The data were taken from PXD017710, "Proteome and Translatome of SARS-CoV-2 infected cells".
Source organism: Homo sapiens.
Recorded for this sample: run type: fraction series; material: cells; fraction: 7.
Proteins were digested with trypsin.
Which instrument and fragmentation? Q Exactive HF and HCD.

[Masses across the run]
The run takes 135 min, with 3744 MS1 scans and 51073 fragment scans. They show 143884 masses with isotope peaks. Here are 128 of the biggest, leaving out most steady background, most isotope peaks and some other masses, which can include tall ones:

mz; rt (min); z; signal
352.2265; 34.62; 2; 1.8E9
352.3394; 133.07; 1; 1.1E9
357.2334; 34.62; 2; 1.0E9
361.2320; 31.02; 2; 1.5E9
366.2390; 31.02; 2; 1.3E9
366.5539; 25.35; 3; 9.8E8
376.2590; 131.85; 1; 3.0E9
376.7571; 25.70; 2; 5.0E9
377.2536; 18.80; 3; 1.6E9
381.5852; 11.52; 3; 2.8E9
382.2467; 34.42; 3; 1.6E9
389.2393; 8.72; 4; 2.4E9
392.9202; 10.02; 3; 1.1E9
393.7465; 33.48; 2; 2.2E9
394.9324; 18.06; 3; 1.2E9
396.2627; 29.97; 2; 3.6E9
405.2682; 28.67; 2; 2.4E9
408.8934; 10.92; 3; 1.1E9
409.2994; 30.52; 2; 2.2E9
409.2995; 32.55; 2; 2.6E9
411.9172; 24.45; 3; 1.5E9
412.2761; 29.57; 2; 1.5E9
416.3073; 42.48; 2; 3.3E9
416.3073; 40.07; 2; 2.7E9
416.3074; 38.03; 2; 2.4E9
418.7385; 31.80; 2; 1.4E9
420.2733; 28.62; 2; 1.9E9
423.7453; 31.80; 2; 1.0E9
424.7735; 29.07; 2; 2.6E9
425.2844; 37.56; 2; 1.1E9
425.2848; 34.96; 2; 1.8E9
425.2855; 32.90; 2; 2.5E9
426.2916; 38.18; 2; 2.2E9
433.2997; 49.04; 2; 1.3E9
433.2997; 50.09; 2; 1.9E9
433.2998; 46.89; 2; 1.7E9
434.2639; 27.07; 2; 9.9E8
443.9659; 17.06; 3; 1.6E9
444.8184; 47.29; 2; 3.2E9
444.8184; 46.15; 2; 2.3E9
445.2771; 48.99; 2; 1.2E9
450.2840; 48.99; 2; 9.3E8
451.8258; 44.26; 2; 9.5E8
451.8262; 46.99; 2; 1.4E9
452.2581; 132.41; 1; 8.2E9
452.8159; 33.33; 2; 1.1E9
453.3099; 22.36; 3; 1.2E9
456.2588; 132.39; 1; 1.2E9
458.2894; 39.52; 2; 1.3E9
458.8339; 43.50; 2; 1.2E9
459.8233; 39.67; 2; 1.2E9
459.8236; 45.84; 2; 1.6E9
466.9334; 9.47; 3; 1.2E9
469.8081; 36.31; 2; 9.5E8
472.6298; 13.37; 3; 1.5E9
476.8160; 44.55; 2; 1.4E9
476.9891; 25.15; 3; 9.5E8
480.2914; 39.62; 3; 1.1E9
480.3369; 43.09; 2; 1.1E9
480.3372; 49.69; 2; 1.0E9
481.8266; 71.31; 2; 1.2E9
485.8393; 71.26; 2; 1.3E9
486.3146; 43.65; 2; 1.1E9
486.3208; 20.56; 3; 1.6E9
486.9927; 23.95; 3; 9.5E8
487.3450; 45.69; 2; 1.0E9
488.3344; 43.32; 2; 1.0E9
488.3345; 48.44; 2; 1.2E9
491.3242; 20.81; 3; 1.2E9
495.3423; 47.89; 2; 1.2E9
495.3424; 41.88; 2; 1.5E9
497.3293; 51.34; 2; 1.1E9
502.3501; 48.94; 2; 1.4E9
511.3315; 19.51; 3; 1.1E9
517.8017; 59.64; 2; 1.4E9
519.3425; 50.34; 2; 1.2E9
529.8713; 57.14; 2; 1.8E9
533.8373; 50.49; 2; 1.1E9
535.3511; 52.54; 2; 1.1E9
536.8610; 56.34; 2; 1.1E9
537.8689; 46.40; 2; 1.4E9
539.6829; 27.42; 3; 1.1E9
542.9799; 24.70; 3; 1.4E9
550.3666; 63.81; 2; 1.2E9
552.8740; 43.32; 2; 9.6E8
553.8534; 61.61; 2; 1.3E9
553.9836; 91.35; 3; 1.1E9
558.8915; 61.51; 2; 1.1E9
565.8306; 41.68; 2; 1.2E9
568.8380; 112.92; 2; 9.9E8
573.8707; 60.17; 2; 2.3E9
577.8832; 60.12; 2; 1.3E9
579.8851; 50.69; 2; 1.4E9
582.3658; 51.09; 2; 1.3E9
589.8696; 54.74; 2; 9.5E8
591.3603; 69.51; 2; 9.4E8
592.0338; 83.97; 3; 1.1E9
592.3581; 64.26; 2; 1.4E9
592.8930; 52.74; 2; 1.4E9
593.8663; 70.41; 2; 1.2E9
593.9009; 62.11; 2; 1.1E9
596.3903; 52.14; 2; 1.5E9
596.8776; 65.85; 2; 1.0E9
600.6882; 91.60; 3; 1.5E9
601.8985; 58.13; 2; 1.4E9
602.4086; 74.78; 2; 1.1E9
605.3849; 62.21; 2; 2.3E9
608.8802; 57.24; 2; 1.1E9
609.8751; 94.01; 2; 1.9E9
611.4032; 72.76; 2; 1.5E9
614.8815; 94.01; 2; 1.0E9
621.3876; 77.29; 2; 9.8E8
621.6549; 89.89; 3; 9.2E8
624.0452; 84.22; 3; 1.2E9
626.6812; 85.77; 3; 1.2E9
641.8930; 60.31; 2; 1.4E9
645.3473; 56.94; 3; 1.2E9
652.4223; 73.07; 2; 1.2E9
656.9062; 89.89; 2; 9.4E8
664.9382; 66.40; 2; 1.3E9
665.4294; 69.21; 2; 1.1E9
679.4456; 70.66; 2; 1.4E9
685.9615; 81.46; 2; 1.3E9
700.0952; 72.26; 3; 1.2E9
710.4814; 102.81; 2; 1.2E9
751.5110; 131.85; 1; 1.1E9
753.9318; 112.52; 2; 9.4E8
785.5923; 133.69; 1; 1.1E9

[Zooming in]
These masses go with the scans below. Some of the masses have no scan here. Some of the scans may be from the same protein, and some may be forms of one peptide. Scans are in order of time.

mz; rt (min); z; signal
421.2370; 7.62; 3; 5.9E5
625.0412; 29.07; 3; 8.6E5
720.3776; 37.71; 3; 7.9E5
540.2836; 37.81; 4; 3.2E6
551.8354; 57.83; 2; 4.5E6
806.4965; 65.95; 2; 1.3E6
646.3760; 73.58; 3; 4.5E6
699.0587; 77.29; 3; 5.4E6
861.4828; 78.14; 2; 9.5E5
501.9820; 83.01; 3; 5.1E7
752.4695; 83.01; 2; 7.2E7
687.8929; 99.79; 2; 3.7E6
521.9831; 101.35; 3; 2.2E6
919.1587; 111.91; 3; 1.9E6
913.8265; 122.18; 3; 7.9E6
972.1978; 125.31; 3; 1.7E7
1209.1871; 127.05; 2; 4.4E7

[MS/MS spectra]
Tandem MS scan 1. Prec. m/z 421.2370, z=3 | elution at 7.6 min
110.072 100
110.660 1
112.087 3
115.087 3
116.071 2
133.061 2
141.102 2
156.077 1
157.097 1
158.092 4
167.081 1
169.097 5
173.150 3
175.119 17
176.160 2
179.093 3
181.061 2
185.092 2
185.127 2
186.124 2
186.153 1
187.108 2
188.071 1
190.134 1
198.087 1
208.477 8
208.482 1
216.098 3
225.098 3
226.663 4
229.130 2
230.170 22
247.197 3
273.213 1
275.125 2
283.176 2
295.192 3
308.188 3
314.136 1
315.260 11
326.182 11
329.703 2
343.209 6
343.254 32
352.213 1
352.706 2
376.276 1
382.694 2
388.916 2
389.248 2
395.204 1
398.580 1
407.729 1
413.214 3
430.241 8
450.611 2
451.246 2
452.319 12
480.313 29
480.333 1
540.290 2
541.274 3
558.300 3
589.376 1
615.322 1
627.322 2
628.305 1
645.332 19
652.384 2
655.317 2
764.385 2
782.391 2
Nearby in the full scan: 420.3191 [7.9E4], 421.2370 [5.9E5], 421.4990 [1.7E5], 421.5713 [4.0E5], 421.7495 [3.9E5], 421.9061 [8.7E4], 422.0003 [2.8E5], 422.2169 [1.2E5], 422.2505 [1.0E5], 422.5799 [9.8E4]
Candidate sequences:
* (tmt)-LHHSQSPAR | almost certain
From: Epidermal growth factor receptor kinase substrate 8-like protein 1 (EPS8L1, Q8TE68)
Annotation:
* 110.072 = Imm-H
* 112.087 = Imm-R-NH3
* 141.102 = internal PA-CO
* 157.097 = internal SP-CO
* 158.092 = y1-NH3
* 167.081 = internal SP-H2O
* 169.097 = internal PA
* 175.119 = y1
* 185.092 = internal SP
* 198.087 = internal SQ-H2O
* 216.098 = internal SQ
* 225.098 = internal HS
* 229.130 = y2-NH3
* 230.170 = tag ion
* 275.125 = internal HH
* 315.260 = a1
* 326.182 = y3-NH3
* 343.209 = y3
* 343.254 = b1
* 352.706 = b4^2
* 382.694 = y7-H2O^2
* 407.729 = b5-H2O^2
* 413.214 = y4-NH3
* 430.241 = y4
* 451.246 = b6-H2O^2
* 452.319 = a2
* 480.313 = b2
* 540.290 = y5-H2O
* 541.274 = y5-NH3
* 558.300 = y5
* 589.376 = a3
* 627.322 = y6-H2O
* 628.305 = y6-NH3
* 645.332 = y6
* 764.385 = y7-H2O
* 782.391 = y7

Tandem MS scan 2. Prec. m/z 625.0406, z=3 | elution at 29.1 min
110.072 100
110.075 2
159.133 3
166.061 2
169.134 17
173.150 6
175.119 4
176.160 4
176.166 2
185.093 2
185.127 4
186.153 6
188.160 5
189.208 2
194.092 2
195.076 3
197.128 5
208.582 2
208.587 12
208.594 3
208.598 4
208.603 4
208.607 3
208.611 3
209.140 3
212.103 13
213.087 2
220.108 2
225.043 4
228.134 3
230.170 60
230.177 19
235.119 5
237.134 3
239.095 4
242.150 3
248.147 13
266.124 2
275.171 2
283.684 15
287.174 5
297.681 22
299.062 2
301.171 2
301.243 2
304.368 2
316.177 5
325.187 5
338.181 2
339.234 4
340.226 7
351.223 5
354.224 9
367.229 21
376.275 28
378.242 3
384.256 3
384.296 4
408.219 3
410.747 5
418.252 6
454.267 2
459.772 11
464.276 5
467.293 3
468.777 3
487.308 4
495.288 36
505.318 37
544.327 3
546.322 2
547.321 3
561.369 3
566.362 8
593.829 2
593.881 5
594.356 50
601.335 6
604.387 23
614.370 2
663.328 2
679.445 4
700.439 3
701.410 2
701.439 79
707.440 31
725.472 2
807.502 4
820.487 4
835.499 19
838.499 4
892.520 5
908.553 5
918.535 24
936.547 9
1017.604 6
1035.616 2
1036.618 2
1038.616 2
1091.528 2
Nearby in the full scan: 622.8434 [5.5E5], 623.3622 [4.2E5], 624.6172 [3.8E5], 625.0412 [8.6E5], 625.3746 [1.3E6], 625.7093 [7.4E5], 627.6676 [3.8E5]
Candidate sequences:
* (tmt)-HQVIQTVHPVEK(tmt) | almost certain
From: Activity-dependent neuroprotector homeobox protein (ADNP, Q9H2P0)
Annotation:
* 110.072 = Imm-H
* 169.134 = internal PV-CO
* 197.128 = internal PV
* 209.140 = internal VH-CO
* 228.134 = internal QV
* 230.170 = tag ion
* 235.119 = internal HP
* 237.134 = internal VH
* 242.150 = internal IQ
* 248.147 = b2^2
* 297.681 = b3^2
* 338.181 = internal TVH
* 339.234 = a1
* 351.223 = y4^2
* 354.224 = b4^2
* 367.229 = b1
* 376.275 = y1
* 410.747 = y5-H2O^2
* 418.252 = b5^2
* 459.772 = b6-H2O^2
* 467.293 = a2
* 468.777 = b6^2
* 487.308 = y2-H2O
* 495.288 = b2
* 505.318 = y2
* 566.362 = a3
* 594.356 = b3
* 604.387 = y3
* 679.445 = a4
* 701.439 = y4
* 707.440 = b4
* 807.502 = a5
* 820.487 = y5-H2O
* 835.499 = b5
* 838.499 = y5
* 908.553 = a6
* 918.535 = b6-H2O
* 936.547 = b6
* 1017.604 = b7-H2O
* 1035.616 = b7
* 1036.618 = b7+i
* 1038.616 = y7

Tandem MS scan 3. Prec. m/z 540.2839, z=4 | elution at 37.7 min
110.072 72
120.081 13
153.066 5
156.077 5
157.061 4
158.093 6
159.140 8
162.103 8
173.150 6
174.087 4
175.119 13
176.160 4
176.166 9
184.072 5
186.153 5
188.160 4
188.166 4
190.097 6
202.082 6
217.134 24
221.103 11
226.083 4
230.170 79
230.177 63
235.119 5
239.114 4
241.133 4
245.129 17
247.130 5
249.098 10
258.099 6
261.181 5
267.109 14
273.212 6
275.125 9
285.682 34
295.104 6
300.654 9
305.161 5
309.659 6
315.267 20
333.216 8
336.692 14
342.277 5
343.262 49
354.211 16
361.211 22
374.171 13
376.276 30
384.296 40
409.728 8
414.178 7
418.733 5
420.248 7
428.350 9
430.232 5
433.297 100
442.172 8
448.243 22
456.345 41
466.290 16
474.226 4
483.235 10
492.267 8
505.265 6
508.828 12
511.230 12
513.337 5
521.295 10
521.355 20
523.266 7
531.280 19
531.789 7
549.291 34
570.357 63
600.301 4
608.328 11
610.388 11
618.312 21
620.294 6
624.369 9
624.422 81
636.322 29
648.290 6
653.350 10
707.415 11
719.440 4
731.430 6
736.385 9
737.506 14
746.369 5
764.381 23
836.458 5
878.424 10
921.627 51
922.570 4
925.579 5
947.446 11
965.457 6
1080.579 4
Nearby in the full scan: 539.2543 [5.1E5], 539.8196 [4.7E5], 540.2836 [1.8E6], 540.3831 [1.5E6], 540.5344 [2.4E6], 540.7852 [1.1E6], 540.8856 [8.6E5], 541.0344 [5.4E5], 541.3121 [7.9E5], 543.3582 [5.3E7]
Candidate sequences:
* (tmt)-MSTSQNSIPFEHHGK(tmt) | almost certain
From: Isoform 2 of Casein kinase I isoform delta (CSNK1D, P48730-2)
Annotation:
* 110.072 = Imm-H
* 120.081 = Imm-F
* 230.170 = tag ion
* 285.682 = y3^2
* 333.216 = a1
* 354.211 = y4^2
* 361.211 = b1
* 374.171 = internal PFE
* 376.276 = y1
* 409.728 = y5-H2O^2
* 414.178 = internal FEH
* 418.733 = y5^2
* 420.248 = a2
* 430.232 = b2-H2O
* 433.297 = y2
* 448.243 = b2
* 492.267 = y6^2
* 511.230 = internal PFEH
* 521.295 = a3
* 531.280 = b3-H2O
* 531.789 = y7-H2O^2
* 549.291 = b3
* 570.357 = y3
* 608.328 = a4
* 618.312 = b4-H2O
* 636.322 = b4
* 648.290 = internal PFEHH
* 707.415 = y4
* 736.385 = a5
* 746.369 = b5-H2O
* 764.381 = b5
* 836.458 = y5
* 878.424 = b6
* 947.446 = b7-H2O
* 965.457 = b7
* 1080.579 = y7

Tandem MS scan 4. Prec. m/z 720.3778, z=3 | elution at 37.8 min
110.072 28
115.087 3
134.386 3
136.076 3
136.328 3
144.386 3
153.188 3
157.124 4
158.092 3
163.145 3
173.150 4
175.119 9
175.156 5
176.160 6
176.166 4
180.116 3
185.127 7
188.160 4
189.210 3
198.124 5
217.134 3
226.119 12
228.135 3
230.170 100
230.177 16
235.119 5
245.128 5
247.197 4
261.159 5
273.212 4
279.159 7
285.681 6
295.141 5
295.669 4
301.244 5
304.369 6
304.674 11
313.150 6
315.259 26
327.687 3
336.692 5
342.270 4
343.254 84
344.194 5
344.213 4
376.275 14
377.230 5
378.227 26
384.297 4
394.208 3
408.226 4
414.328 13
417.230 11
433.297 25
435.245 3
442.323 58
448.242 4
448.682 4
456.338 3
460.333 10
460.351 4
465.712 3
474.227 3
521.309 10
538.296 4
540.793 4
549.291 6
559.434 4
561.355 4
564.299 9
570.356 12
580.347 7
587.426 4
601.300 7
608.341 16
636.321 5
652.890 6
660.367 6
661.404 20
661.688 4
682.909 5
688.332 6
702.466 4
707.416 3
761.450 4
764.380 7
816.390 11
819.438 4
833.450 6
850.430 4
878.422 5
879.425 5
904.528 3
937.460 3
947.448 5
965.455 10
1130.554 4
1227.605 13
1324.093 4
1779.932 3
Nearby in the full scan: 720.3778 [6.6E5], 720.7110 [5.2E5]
Candidate sequences:
* (tmt)-MSTSQNSIPFEHHGK(tmt) picked at isotope +1 | almost certain
From: Isoform 2 of Casein kinase I isoform delta (CSNK1D, P48730-2)
Annotation:
* 110.072 = Imm-H
* 230.170 = tag ion
* 285.681 = y3^2
* 376.275 = y1
* 433.297 = y2
* 448.242 = b2
* 540.793 = y7^2
* 549.291 = b3
* 570.356 = y3
* 636.321 = b4
* 707.416 = y4
* 764.380 = b5
* 819.438 = y5-NH3
* 850.430 = a6
* 878.422 = b6
* 879.425 = b6+i
* 937.460 = a7
* 947.448 = b7-H2O
* 965.455 = b7

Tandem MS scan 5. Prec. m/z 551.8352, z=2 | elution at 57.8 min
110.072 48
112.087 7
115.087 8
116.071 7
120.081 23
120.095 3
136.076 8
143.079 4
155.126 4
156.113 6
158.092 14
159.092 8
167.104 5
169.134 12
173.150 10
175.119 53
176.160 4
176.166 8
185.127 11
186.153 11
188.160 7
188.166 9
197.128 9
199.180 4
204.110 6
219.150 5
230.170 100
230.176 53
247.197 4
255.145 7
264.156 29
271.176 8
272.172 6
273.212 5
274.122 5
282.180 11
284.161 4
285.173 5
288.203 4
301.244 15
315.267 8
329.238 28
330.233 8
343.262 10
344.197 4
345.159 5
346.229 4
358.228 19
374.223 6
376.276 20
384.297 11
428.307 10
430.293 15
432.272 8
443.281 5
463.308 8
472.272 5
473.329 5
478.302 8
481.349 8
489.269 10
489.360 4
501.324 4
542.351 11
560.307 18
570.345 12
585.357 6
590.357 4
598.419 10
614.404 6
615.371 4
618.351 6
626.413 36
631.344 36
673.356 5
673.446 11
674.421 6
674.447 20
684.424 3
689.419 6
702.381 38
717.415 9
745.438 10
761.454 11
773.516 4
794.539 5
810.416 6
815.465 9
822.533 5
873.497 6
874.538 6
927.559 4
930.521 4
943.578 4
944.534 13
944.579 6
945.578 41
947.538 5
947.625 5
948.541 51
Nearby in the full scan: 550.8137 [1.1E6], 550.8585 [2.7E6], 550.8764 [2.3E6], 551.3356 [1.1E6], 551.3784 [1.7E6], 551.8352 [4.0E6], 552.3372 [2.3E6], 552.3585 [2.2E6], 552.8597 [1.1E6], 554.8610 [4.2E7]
Candidate sequences:
* (tmt)-QMAAALLR | almost certain
From: Ran-binding protein 6 (RANBP6, O60518)
Annotation:
* 112.087 = Imm-R-NH3
* 158.092 = y1-NH3
* 175.119 = y1
* 230.170 = tag ion
* 271.176 = y2-NH3
* 288.203 = y2
* 330.233 = a1
* 358.228 = b1
* 489.269 = b2
* 560.307 = b3
* 614.404 = y6
* 631.344 = b4
* 702.381 = b5
* 745.438 = y7
* 815.465 = b6

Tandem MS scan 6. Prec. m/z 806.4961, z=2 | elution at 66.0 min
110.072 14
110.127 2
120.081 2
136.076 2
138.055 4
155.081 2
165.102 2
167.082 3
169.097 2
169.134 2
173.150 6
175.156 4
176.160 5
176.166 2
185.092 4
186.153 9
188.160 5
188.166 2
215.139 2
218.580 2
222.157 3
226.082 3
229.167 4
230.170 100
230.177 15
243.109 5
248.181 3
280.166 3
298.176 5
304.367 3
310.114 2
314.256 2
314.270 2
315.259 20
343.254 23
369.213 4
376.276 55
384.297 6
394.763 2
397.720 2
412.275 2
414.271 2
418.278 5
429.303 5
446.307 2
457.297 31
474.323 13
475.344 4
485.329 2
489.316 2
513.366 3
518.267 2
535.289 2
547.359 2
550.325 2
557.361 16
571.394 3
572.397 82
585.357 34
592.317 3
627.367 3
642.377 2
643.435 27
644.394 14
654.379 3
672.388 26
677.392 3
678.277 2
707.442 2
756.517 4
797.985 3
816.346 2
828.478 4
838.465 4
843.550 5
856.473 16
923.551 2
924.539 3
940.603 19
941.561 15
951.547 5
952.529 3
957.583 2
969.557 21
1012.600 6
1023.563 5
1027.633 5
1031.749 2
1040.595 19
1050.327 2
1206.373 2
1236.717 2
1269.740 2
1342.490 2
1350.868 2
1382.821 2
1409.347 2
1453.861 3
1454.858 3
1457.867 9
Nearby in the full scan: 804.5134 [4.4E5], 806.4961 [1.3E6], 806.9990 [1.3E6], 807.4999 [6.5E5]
Candidate sequences:
* (tmt)-LNQSPSLAPVK(tmt) | almost certain
From: Activity-dependent neuroprotector homeobox protein (ADNP, Q9H2P0)
Annotation:
* 167.082 = internal SP-H2O
* 169.097 = internal AP
* 185.092 = internal SP
* 230.170 = tag ion
* 243.109 = internal NQ
* 280.166 = internal PSL-H2O
* 298.176 = internal PSL
* 315.259 = a1
* 343.254 = b1
* 369.213 = internal PSLA
* 376.276 = y1
* 429.303 = a2
* 457.297 = b2
* 475.344 = y2
* 557.361 = a3
* 572.397 = y3
* 585.357 = b3
* 643.435 = y4
* 644.394 = a4
* 654.379 = b4-H2O
* 672.388 = b4
* 756.517 = y5
* 797.985 = prec-NH3^2
* 828.478 = a6
* 838.465 = b6-H2O
* 843.550 = y6
* 856.473 = b6
* 940.603 = y7
* 941.561 = a7
* 951.547 = b7-H2O
* 952.529 = b7-NH3
* 969.557 = b7
* 1012.600 = a8
* 1023.563 = b8-NH3
* 1027.633 = y8
* 1040.595 = b8
* 1236.717 = b10
* 1269.740 = y10

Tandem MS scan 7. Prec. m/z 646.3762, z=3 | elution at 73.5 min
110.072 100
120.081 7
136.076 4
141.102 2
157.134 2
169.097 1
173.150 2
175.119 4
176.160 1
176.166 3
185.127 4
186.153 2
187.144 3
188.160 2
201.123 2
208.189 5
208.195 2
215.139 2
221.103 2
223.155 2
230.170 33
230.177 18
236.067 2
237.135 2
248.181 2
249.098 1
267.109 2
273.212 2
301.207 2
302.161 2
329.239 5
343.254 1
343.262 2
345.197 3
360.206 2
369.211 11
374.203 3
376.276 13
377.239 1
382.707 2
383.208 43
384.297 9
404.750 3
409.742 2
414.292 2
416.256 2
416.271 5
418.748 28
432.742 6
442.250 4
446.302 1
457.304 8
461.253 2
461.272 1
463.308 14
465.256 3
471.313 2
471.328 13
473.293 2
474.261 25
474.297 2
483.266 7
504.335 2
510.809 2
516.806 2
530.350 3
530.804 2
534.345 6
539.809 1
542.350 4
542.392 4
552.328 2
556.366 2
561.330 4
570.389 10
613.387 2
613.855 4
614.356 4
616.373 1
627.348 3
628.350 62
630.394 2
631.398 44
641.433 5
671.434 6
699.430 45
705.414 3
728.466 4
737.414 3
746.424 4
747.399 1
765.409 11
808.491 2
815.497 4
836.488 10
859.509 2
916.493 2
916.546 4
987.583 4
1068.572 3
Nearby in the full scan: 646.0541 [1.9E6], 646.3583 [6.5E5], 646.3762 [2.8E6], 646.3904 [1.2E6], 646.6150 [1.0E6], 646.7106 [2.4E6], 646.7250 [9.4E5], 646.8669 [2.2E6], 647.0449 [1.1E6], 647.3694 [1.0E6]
Candidate sequences:
* (tmt)-VSPDHVTLLDPASK(tmt) | almost certain
From: Epidermal growth factor receptor kinase substrate 8-like protein 1 (EPS8L1, Q8TE68)
Annotation:
* 110.072 = Imm-H
* 141.102 = internal PA-CO
* 169.097 = internal PA
* 187.144 = internal TL-CO
* 201.123 = internal VT
* 215.139 = internal TL
* 223.155 = y2-H2O^2
* 230.170 = tag ion
* 237.135 = internal HV
* 329.239 = b1
* 374.203 = b5-H2O^2
* 376.276 = y1
* 383.208 = b5^2
* 416.271 = b2
* 432.742 = b6^2
* 463.308 = y2
* 474.261 = b7-H2O^2
* 483.266 = b7^2
* 530.804 = b8-H2O^2
* 534.345 = y3
* 539.809 = b8^2
* 613.387 = y4-H2O
* 628.350 = b4
* 631.398 = y4
* 737.414 = a5
* 746.424 = y5
* 747.399 = b5-H2O
* 765.409 = b5
* 859.509 = y6

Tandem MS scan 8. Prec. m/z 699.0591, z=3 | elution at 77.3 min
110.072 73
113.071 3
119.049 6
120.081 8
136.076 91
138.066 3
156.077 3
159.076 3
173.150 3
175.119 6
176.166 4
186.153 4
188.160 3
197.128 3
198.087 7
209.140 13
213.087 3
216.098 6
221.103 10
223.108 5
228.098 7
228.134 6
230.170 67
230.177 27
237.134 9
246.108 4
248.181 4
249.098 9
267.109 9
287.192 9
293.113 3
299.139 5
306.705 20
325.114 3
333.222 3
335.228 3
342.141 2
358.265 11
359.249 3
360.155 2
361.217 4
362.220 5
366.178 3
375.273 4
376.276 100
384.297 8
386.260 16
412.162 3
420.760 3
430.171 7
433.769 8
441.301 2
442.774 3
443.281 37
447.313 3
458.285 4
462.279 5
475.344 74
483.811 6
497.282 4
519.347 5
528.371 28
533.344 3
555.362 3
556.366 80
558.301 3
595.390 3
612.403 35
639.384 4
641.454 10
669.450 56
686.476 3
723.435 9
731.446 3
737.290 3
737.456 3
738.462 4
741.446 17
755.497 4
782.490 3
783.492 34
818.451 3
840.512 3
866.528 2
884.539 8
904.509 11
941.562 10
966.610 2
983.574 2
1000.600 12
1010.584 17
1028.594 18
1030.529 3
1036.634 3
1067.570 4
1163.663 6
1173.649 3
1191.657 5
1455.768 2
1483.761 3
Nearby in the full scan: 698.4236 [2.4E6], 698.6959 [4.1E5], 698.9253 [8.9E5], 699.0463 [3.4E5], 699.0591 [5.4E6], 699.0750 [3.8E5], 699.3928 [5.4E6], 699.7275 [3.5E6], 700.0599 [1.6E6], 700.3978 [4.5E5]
Candidate sequences:
* (tmt)-GVGLLNTGSYYEHVK(tmt) | almost certain
From: Cyclic GMP-AMP synthase (CGAS, Q8N884)
Annotation:
* 110.072 = Imm-H
* 136.076 = Imm-Y
* 159.076 = internal TG
* 198.087 = internal NT-H2O
* 209.140 = internal HV-CO
* 216.098 = internal NT
* 228.098 = internal TGS-H2O
* 228.134 = internal LN
* 230.170 = tag ion
* 237.134 = internal HV
* 246.108 = internal TGS
* 249.098 = internal EH-H2O
* 267.109 = internal EH
* 287.192 = b1
* 293.113 = internal YE
* 306.705 = y3^2
* 358.265 = a2
* 359.249 = y1-NH3
* 362.220 = y4-H2O^2
* 366.178 = internal EHV
* 376.276 = y1
* 386.260 = b2
* 412.162 = internal YEH-H2O
* 430.171 = internal YEH
* 443.281 = b3
* 475.344 = y2
* 528.371 = a4
* 556.366 = b4
* 612.403 = y3
* 641.454 = a5
* 669.450 = b5
* 723.435 = y4-H2O
* 741.446 = y4
* 755.497 = a6
* 783.492 = b6
* 866.528 = b7-H2O
* 884.539 = b7
* 904.509 = y5
* 941.562 = b8
* 1000.600 = a9
* 1010.584 = b9-H2O
* 1028.594 = b9
* 1067.570 = y6
* 1163.663 = a10
* 1173.649 = b10-H2O
* 1191.657 = b10
* 1455.768 = a12
* 1483.761 = b12

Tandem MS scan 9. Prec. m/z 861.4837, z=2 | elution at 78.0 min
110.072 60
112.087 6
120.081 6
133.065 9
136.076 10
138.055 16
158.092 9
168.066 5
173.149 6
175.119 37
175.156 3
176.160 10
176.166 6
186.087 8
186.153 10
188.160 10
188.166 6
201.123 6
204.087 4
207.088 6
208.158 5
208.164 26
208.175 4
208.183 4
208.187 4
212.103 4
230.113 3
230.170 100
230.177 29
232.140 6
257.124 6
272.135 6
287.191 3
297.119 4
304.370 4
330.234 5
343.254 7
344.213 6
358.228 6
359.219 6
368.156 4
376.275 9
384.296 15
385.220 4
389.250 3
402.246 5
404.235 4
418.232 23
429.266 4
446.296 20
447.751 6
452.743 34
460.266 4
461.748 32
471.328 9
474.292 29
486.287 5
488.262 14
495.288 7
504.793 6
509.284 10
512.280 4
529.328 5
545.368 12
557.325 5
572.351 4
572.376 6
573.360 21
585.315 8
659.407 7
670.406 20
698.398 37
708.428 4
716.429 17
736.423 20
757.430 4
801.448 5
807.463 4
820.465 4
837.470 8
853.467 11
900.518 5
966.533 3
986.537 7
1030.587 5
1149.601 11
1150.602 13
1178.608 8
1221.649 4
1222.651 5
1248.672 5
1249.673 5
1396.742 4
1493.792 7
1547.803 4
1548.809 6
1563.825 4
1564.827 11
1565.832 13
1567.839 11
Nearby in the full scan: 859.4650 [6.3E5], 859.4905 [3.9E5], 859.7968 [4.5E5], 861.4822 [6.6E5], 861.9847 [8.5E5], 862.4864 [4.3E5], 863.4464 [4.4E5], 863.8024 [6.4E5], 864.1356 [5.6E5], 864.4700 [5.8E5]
Candidate sequences:
* (tmt)-PFVYTQGQAVLNR | almost certain
From: Aminopeptidase B (RNPEP, Q9H4A4)
Annotation:
* 112.087 = Imm-R-NH3
* 120.081 = Imm-F
* 136.076 = Imm-Y
* 158.092 = y1-NH3
* 175.119 = y1
* 230.170 = tag ion
* 257.124 = internal GQA
* 272.135 = y2-NH3
* 385.220 = y3-NH3
* 402.246 = y3
* 446.296 = a2
* 474.292 = b2
* 545.368 = a3
* 572.351 = y5
* 573.360 = b3
* 708.428 = a4
* 736.423 = b4
* 757.430 = y7
* 837.470 = b5
* 986.537 = y9
* 1149.601 = y10
* 1150.602 = b8
* 1221.649 = b9
* 1222.651 = b9+i
* 1248.672 = y11
* 1249.673 = y11+i

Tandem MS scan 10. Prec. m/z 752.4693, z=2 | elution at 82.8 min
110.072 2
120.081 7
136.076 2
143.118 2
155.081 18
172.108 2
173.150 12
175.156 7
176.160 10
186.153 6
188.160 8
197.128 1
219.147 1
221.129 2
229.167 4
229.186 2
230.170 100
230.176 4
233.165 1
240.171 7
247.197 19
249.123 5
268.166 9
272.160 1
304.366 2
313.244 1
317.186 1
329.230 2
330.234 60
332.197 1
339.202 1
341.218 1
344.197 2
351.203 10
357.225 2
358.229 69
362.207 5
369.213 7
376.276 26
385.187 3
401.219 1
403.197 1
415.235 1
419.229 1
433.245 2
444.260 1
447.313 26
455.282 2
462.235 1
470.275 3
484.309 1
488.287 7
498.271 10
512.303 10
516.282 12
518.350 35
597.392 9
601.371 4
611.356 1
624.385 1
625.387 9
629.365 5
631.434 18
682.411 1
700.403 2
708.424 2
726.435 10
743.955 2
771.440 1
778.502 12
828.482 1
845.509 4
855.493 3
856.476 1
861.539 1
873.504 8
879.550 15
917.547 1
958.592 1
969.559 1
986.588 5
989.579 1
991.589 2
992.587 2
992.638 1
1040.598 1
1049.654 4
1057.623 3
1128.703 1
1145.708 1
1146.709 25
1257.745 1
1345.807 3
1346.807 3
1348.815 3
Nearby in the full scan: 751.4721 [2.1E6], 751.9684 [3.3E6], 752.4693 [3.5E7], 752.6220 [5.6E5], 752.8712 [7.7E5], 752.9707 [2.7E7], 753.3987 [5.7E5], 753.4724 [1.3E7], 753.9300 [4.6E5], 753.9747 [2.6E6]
Candidate sequences:
* (tmt)-QPGITFIAAK(tmt) | almost certain
From: Cathepsin D (CTSD, P07339)
Annotation:
* 120.081 = Imm-F
* 155.081 = internal PG
* 221.129 = internal TF-CO
* 230.170 = tag ion
* 249.123 = internal TF
* 268.166 = internal PGI
* 272.160 = internal GIT
* 330.234 = a1
* 332.197 = internal FIA
* 344.197 = internal ITF-H2O
* 358.229 = b1
* 362.207 = internal ITF
* 369.213 = internal PGIT
* 376.276 = y1
* 419.229 = internal GITF
* 433.245 = internal TFIA
* 447.313 = y2
* 455.282 = b2
* 484.309 = a3
* 512.303 = b3
* 516.282 = internal PGITF
* 518.350 = y3
* 597.392 = a4
* 625.387 = b4
* 629.365 = internal PGITFI
* 631.434 = y4
* 708.424 = b5-H2O
* 726.435 = b5
* 743.955 = prec-NH3^2
* 778.502 = y5
* 845.509 = a6
* 855.493 = b6-H2O
* 856.476 = b6-NH3
* 861.539 = y6-H2O
* 873.504 = b6
* 879.550 = y6
* 958.592 = a7
* 969.559 = b7-NH3
* 986.588 = b7
* 992.638 = y7
* 1040.598 = b8-NH3
* 1049.654 = y8
* 1057.623 = b8
* 1128.703 = y9-H2O
* 1146.709 = y9

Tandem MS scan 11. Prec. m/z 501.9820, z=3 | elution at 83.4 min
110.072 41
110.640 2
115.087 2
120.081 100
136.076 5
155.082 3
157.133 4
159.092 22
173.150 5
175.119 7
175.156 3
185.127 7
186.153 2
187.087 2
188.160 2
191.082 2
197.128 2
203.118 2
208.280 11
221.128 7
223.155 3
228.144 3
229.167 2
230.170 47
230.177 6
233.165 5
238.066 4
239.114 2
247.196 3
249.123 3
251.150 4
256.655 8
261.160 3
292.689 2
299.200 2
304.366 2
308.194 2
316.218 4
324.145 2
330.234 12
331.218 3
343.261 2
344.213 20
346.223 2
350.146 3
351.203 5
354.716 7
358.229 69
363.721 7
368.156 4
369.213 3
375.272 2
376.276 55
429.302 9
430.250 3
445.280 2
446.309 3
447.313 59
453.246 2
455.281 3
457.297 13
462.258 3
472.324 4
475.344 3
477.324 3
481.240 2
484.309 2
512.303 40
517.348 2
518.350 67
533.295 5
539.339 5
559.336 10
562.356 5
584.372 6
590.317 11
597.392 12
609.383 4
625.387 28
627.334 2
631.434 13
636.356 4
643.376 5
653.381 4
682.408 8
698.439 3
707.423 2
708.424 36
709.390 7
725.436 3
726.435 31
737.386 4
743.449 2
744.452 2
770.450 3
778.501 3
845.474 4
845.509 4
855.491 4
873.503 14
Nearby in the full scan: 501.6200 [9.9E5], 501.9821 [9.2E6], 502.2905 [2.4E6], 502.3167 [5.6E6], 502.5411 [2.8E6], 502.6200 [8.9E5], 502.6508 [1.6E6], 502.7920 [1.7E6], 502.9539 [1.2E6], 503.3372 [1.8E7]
The same neutral mass as scan 10, at another charge. Shared peaks include scan 10's b4, b5, b6, y1, y2, y3, y4 and y5.
Candidate sequences:
* (tmt)-QPGITFIAAK(tmt) | almost certain
From: Cathepsin D (CTSD, P07339)
Annotation:
* 120.081 = Imm-F
* 155.082 = internal PG
* 157.133 = internal IA-CO
* 185.127 = internal IA
* 221.128 = internal TF-CO
* 230.170 = tag ion
* 233.165 = internal FI-CO
* 249.123 = internal TF
* 261.160 = internal FI
* 316.218 = y4^2
* 330.234 = a1
* 358.229 = b1
* 369.213 = internal PGIT
* 376.276 = y1
* 429.302 = y2-H2O
* 447.313 = y2
* 455.281 = b2
* 484.309 = a3
* 512.303 = b3
* 518.350 = y3
* 597.392 = a4
* 625.387 = b4
* 631.434 = y4
* 698.439 = a5
* 708.424 = b5-H2O
* 726.435 = b5
* 778.501 = y5
* 845.509 = a6
* 855.491 = b6-H2O
* 873.503 = b6

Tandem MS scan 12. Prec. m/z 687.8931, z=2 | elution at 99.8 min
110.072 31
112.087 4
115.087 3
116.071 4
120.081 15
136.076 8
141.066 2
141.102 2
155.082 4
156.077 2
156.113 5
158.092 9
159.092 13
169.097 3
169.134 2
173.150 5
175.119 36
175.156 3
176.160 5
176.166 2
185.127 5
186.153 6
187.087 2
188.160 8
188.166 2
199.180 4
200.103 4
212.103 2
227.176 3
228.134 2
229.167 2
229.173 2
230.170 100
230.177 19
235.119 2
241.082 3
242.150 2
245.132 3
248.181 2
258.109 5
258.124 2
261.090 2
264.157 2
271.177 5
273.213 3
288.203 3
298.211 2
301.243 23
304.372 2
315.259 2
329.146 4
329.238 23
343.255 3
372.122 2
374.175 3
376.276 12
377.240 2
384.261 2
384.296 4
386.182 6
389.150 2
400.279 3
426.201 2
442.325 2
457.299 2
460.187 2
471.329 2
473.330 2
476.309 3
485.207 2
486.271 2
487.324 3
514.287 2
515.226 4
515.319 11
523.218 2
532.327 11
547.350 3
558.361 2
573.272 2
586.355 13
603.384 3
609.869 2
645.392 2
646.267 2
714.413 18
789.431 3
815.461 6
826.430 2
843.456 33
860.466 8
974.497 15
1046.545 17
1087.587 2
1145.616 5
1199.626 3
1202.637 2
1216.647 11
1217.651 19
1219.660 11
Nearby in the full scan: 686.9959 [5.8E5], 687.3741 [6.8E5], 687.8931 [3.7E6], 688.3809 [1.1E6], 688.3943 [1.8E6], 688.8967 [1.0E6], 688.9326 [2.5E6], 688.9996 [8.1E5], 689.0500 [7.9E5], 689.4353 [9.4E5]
Candidate sequences:
* (tmt)-VWAQEMLLR | almost certain
From: Epidermal growth factor receptor kinase substrate 8-like protein 1 (EPS8L1, Q8TE68)
Annotation:
* 112.087 = Imm-R-NH3
* 158.092 = y1-NH3
* 159.092 = Imm-W
* 175.119 = y1
* 230.170 = tag ion
* 271.177 = y2-NH3
* 288.203 = y2
* 301.243 = a1
* 329.146 = internal AQE
* 329.238 = b1
* 374.175 = internal EML
* 384.261 = y3-NH3
* 386.182 = internal WAQ
* 389.150 = internal QEM
* 460.187 = internal AQEM
* 487.324 = a2
* 515.226 = internal WAQE
* 515.319 = b2
* 532.327 = y4
* 558.361 = a3
* 586.355 = b3
* 714.413 = b4
* 789.431 = y6
* 815.461 = a5
* 826.430 = b5-NH3
* 843.456 = b5
* 860.466 = y7
* 974.497 = b6
* 1046.545 = y8
* 1087.587 = b7

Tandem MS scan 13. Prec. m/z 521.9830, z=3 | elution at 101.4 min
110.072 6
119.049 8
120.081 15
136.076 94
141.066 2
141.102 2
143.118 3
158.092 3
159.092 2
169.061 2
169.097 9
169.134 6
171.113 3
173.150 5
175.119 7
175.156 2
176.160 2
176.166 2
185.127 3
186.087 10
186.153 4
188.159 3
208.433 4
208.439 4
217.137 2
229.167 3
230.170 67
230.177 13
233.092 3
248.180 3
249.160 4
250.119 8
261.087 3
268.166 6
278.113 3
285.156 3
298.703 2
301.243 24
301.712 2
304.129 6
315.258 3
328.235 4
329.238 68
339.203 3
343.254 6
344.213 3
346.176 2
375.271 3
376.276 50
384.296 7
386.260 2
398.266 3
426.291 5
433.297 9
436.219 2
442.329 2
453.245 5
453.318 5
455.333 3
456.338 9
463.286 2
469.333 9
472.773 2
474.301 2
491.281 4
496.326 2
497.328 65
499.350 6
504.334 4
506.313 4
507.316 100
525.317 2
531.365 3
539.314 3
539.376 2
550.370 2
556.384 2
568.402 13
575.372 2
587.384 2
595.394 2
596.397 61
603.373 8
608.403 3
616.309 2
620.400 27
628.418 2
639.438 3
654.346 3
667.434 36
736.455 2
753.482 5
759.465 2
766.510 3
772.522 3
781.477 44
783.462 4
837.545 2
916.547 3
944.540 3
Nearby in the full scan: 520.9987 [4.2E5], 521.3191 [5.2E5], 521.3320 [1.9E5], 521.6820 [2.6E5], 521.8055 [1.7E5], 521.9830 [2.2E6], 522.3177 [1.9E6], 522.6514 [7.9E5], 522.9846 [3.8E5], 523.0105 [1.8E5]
Candidate sequences:
* (tmt)-VPAVANYIMK(tmt) | almost certain
From: Activity-dependent neuroprotector homeobox protein (ADNP, Q9H2P0)
Annotation:
* 136.076 = Imm-Y
* 141.102 = internal PA-CO
* 143.118 = internal AV-CO
* 158.092 = internal AN-CO
* 169.097 = internal PA
* 171.113 = internal AV
* 186.087 = internal AN
* 230.170 = tag ion
* 250.119 = internal NY-CO
* 268.166 = internal PAV
* 278.113 = internal NY
* 285.156 = internal VAN
* 301.243 = a1
* 329.238 = b1
* 339.203 = internal PAVA
* 376.276 = y1
* 426.291 = b2
* 453.245 = internal PAVAN
* 469.333 = a3
* 497.328 = b3
* 507.316 = y2
* 568.402 = a4
* 596.397 = b4
* 603.373 = y3-NH3
* 616.309 = internal PAVANY
* 620.400 = y3
* 639.438 = a5
* 667.434 = b5
* 753.482 = a6
* 781.477 = b6
* 783.462 = y4
* 916.547 = a7
* 944.540 = b7

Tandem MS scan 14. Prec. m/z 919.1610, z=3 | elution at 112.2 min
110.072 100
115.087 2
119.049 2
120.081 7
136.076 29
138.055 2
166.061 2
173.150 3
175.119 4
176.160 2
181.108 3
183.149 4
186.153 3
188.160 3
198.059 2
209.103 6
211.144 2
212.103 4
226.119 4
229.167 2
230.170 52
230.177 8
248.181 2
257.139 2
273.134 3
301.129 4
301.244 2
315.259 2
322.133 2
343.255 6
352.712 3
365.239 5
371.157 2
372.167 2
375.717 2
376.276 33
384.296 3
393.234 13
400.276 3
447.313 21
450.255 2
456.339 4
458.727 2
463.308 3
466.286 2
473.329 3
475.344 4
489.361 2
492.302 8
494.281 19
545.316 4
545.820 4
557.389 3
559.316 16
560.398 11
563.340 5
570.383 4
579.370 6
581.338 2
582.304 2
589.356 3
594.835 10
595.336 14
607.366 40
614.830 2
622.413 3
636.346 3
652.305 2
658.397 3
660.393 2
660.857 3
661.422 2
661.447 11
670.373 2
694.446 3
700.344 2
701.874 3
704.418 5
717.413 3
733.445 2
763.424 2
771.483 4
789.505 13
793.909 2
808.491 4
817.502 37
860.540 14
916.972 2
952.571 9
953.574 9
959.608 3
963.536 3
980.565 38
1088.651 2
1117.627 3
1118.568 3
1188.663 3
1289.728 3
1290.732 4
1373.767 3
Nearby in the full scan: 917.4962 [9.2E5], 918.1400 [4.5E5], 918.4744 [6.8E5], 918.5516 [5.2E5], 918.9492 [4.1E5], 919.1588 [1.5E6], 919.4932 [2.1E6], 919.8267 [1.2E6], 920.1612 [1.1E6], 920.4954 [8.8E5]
Candidate sequences:
* (tmt)-YTLPLYHAM(ox)MGGSEVAQTLAK(tmt) | about even
* (tmt)-YTLPLYHAMM(ox)GGSEVAQTLAK(tmt) | about even
From: Aminopeptidase B (RNPEP, Q9H4A4)
Annotation, assuming the first:
* 110.072 = Imm-H
* 136.076 = Imm-Y
* 181.108 = internal HA-CO
* 183.149 = internal LP-CO
* 209.103 = internal HA
* 211.144 = internal LP
* 230.170 = tag ion
* 273.134 = internal YH-CO
* 301.129 = internal YH
* 365.239 = a1
* 372.167 = internal YHA
* 376.276 = y1
* 393.234 = b1
* 447.313 = y2
* 466.286 = a2
* 494.281 = b2
* 559.316 = b7^2
* 560.398 = y3
* 579.370 = a3
* 582.304 = internal PLYHA
* 589.356 = b3-H2O
* 594.835 = b8^2
* 595.336 = b8^2+i
* 607.366 = b3
* 661.447 = y4
* 704.418 = b4
* 789.505 = y5
* 817.502 = b5
* 860.540 = y6
* 952.571 = a6
* 953.574 = a6+i
* 959.608 = y7
* 980.565 = b6
* 1088.651 = y8
* 1117.627 = b7
* 1188.663 = b8
* 1289.728 = y11
* 1290.732 = y11+i

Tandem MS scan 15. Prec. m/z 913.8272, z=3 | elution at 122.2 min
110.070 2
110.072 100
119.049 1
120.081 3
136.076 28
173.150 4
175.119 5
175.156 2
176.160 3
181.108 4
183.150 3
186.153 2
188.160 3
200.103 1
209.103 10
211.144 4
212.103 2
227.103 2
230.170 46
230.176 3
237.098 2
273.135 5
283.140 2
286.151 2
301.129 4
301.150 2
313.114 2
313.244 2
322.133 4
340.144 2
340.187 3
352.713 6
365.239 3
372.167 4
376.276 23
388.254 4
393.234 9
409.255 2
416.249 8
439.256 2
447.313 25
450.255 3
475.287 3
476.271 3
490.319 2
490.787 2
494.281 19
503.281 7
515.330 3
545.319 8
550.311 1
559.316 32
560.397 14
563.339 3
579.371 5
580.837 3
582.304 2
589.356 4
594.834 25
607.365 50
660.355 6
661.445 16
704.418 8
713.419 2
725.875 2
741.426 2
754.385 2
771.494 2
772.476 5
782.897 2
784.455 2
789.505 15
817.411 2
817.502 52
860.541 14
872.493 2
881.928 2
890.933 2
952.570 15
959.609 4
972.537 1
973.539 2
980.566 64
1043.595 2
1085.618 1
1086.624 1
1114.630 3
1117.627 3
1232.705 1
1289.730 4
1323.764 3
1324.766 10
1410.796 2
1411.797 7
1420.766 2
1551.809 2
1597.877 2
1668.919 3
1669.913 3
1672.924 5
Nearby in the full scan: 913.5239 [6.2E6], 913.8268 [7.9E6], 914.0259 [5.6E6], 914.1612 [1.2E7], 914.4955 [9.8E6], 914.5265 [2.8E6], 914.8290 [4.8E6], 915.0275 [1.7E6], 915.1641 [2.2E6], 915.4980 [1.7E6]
Candidate sequences:
* (tmt)-YTLPLYHAMMGGSEVAQTLAK(tmt) | almost certain
From: Aminopeptidase B (RNPEP, Q9H4A4)
Annotation:
* 110.072 = Imm-H
* 136.076 = Imm-Y
* 181.108 = internal HA-CO
* 183.150 = internal LP-CO
* 200.103 = internal AQ
* 209.103 = internal HA
* 211.144 = internal LP
* 230.170 = tag ion
* 273.135 = internal YH-CO
* 283.140 = internal AQT-H2O
* 301.129 = internal YH
* 301.150 = internal AQT
* 340.144 = internal HAM
* 365.239 = a1
* 372.167 = internal YHA
* 376.276 = y1
* 393.234 = b1
* 447.313 = y2
* 476.271 = b2-H2O
* 494.281 = b2
* 550.311 = b7-H2O^2
* 559.316 = b7^2
* 560.397 = y3
* 579.371 = a3
* 582.304 = internal PLYHA
* 589.356 = b3-H2O
* 594.834 = b8^2
* 607.365 = b3
* 660.355 = b9^2
* 661.445 = y4
* 704.418 = b4
* 725.875 = b10^2
* 754.385 = b11^2
* 771.494 = y5-H2O
* 772.476 = y5-NH3
* 782.897 = b12^2
* 789.505 = y5
* 817.411 = b13-H2O^2
* 817.502 = b5
* 860.541 = y6
* 881.928 = b14-H2O^2
* 890.933 = b14^2
* 952.570 = a6
* 959.609 = y7
* 980.566 = b6
* 1117.627 = b7
* 1232.705 = y10
* 1289.730 = y11
* 1420.766 = y12
* 1551.809 = y13

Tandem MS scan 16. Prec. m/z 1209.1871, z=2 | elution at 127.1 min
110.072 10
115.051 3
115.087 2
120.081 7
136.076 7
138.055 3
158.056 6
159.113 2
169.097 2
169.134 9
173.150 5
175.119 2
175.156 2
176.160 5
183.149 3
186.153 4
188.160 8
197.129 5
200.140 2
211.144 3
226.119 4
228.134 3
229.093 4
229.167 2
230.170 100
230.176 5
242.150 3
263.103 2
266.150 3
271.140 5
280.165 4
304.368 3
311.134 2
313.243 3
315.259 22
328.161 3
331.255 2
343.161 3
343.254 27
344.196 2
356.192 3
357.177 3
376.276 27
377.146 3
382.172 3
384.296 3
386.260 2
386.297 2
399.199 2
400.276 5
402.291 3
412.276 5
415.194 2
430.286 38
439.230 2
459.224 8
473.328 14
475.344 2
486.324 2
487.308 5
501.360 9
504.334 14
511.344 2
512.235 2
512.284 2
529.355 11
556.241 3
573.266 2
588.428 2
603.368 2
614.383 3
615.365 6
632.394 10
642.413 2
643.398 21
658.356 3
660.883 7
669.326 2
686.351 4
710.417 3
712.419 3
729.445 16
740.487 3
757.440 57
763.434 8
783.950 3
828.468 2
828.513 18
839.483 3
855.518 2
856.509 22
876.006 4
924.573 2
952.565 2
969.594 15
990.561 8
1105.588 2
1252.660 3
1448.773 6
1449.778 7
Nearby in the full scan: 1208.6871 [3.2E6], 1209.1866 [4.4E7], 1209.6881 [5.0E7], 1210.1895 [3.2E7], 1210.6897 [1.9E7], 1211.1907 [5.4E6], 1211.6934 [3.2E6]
Candidate sequences:
* (tmt)-ISVNNVLPVFDNLMQQK(tmt) | almost certain
From: Cathepsin D (CTSD, P07339)
Annotation:
* 120.081 = Imm-F
* 169.134 = internal PV-CO
* 183.149 = internal LP-CO
* 197.129 = internal PV
* 200.140 = internal NL-CO
* 211.144 = internal LP
* 228.134 = internal NL
* 229.093 = internal NN
* 230.170 = tag ion
* 263.103 = internal FD
* 315.259 = a1
* 328.161 = internal VNN
* 343.161 = internal DNL
* 343.254 = b1
* 344.196 = internal PVF
* 376.276 = y1
* 377.146 = internal FDN
* 402.291 = a2
* 412.276 = b2-H2O
* 415.194 = internal SVNN
* 430.286 = b2
* 459.224 = internal PVFD
* 486.324 = y2-H2O
* 487.308 = y2-NH3
* 501.360 = a3
* 504.334 = y2
* 511.344 = b3-H2O
* 529.355 = b3
* 573.266 = internal PVFDN
* 614.383 = y3-H2O
* 615.365 = y3-NH3
* 632.394 = y3
* 643.398 = b4
* 686.351 = internal PVFDNL
* 729.445 = a5
* 757.440 = b5
* 763.434 = y4
* 828.513 = a6
* 839.483 = b6-NH3
* 856.509 = b6
* 952.565 = b7-NH3
* 969.594 = b7
* 990.561 = y6
* 1105.588 = y7
* 1252.660 = y8
* 1448.773 = y10
* 1449.778 = y10+i

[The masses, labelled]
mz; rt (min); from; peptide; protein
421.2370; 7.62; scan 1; (tmt)-LHHSQSPAR; EPS8L1
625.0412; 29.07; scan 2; (tmt)-HQVIQTVHPVEK(tmt); ADNP
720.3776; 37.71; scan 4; (tmt)-MSTSQNSIPFEHHGK(tmt) picked at isotope +1; CSNK1D
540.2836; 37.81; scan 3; (tmt)-MSTSQNSIPFEHHGK(tmt); CSNK1D
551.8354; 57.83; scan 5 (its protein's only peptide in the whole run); (tmt)-QMAAALLR; RANBP6 (rests on one peptide)
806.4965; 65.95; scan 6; (tmt)-LNQSPSLAPVK(tmt); ADNP
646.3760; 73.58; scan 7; (tmt)-VSPDHVTLLDPASK(tmt); EPS8L1
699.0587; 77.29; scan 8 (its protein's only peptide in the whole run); (tmt)-GVGLLNTGSYYEHVK(tmt); CGAS (rests on one peptide)
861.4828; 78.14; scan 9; (tmt)-PFVYTQGQAVLNR; RNPEP
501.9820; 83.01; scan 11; (tmt)-QPGITFIAAK(tmt); CTSD
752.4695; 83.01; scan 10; (tmt)-QPGITFIAAK(tmt); CTSD
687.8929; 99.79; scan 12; (tmt)-VWAQEMLLR; EPS8L1
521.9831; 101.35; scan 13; (tmt)-VPAVANYIMK(tmt); ADNP
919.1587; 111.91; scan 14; (tmt)-YTLPLYHAM(ox)MGGSEVAQTLAK(tmt) (site uncertain); RNPEP
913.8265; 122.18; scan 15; (tmt)-YTLPLYHAMMGGSEVAQTLAK(tmt); RNPEP
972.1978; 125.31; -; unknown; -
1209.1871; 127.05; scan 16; (tmt)-ISVNNVLPVFDNLMQQK(tmt); CTSD

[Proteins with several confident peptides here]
- Scans 1, 7 and 12: 3 peptides of Epidermal growth factor receptor kinase substrate 8-like protein 1 (EPS8L1, Q8TE68). These scans cover residues 71-93 and 540-548 of its 723 residues.
- Scans 2, 6 and 13: 3 peptides of Activity-dependent neuroprotector homeobox protein (ADNP, Q9H2P0). These scans cover residues 474-483, 647-658 and 706-716 of its 1102 residues.
- Scans 9, 14 and 15: 2 peptides of Aminopeptidase B (RNPEP, Q9H4A4). These scans cover residues 164-176 and 603-623 of its 650 residues.
- Scans 10, 11 and 16: 2 peptides of Cathepsin D (CTSD, P07339). These scans cover residues 185-194 and 206-222 of its 412 residues.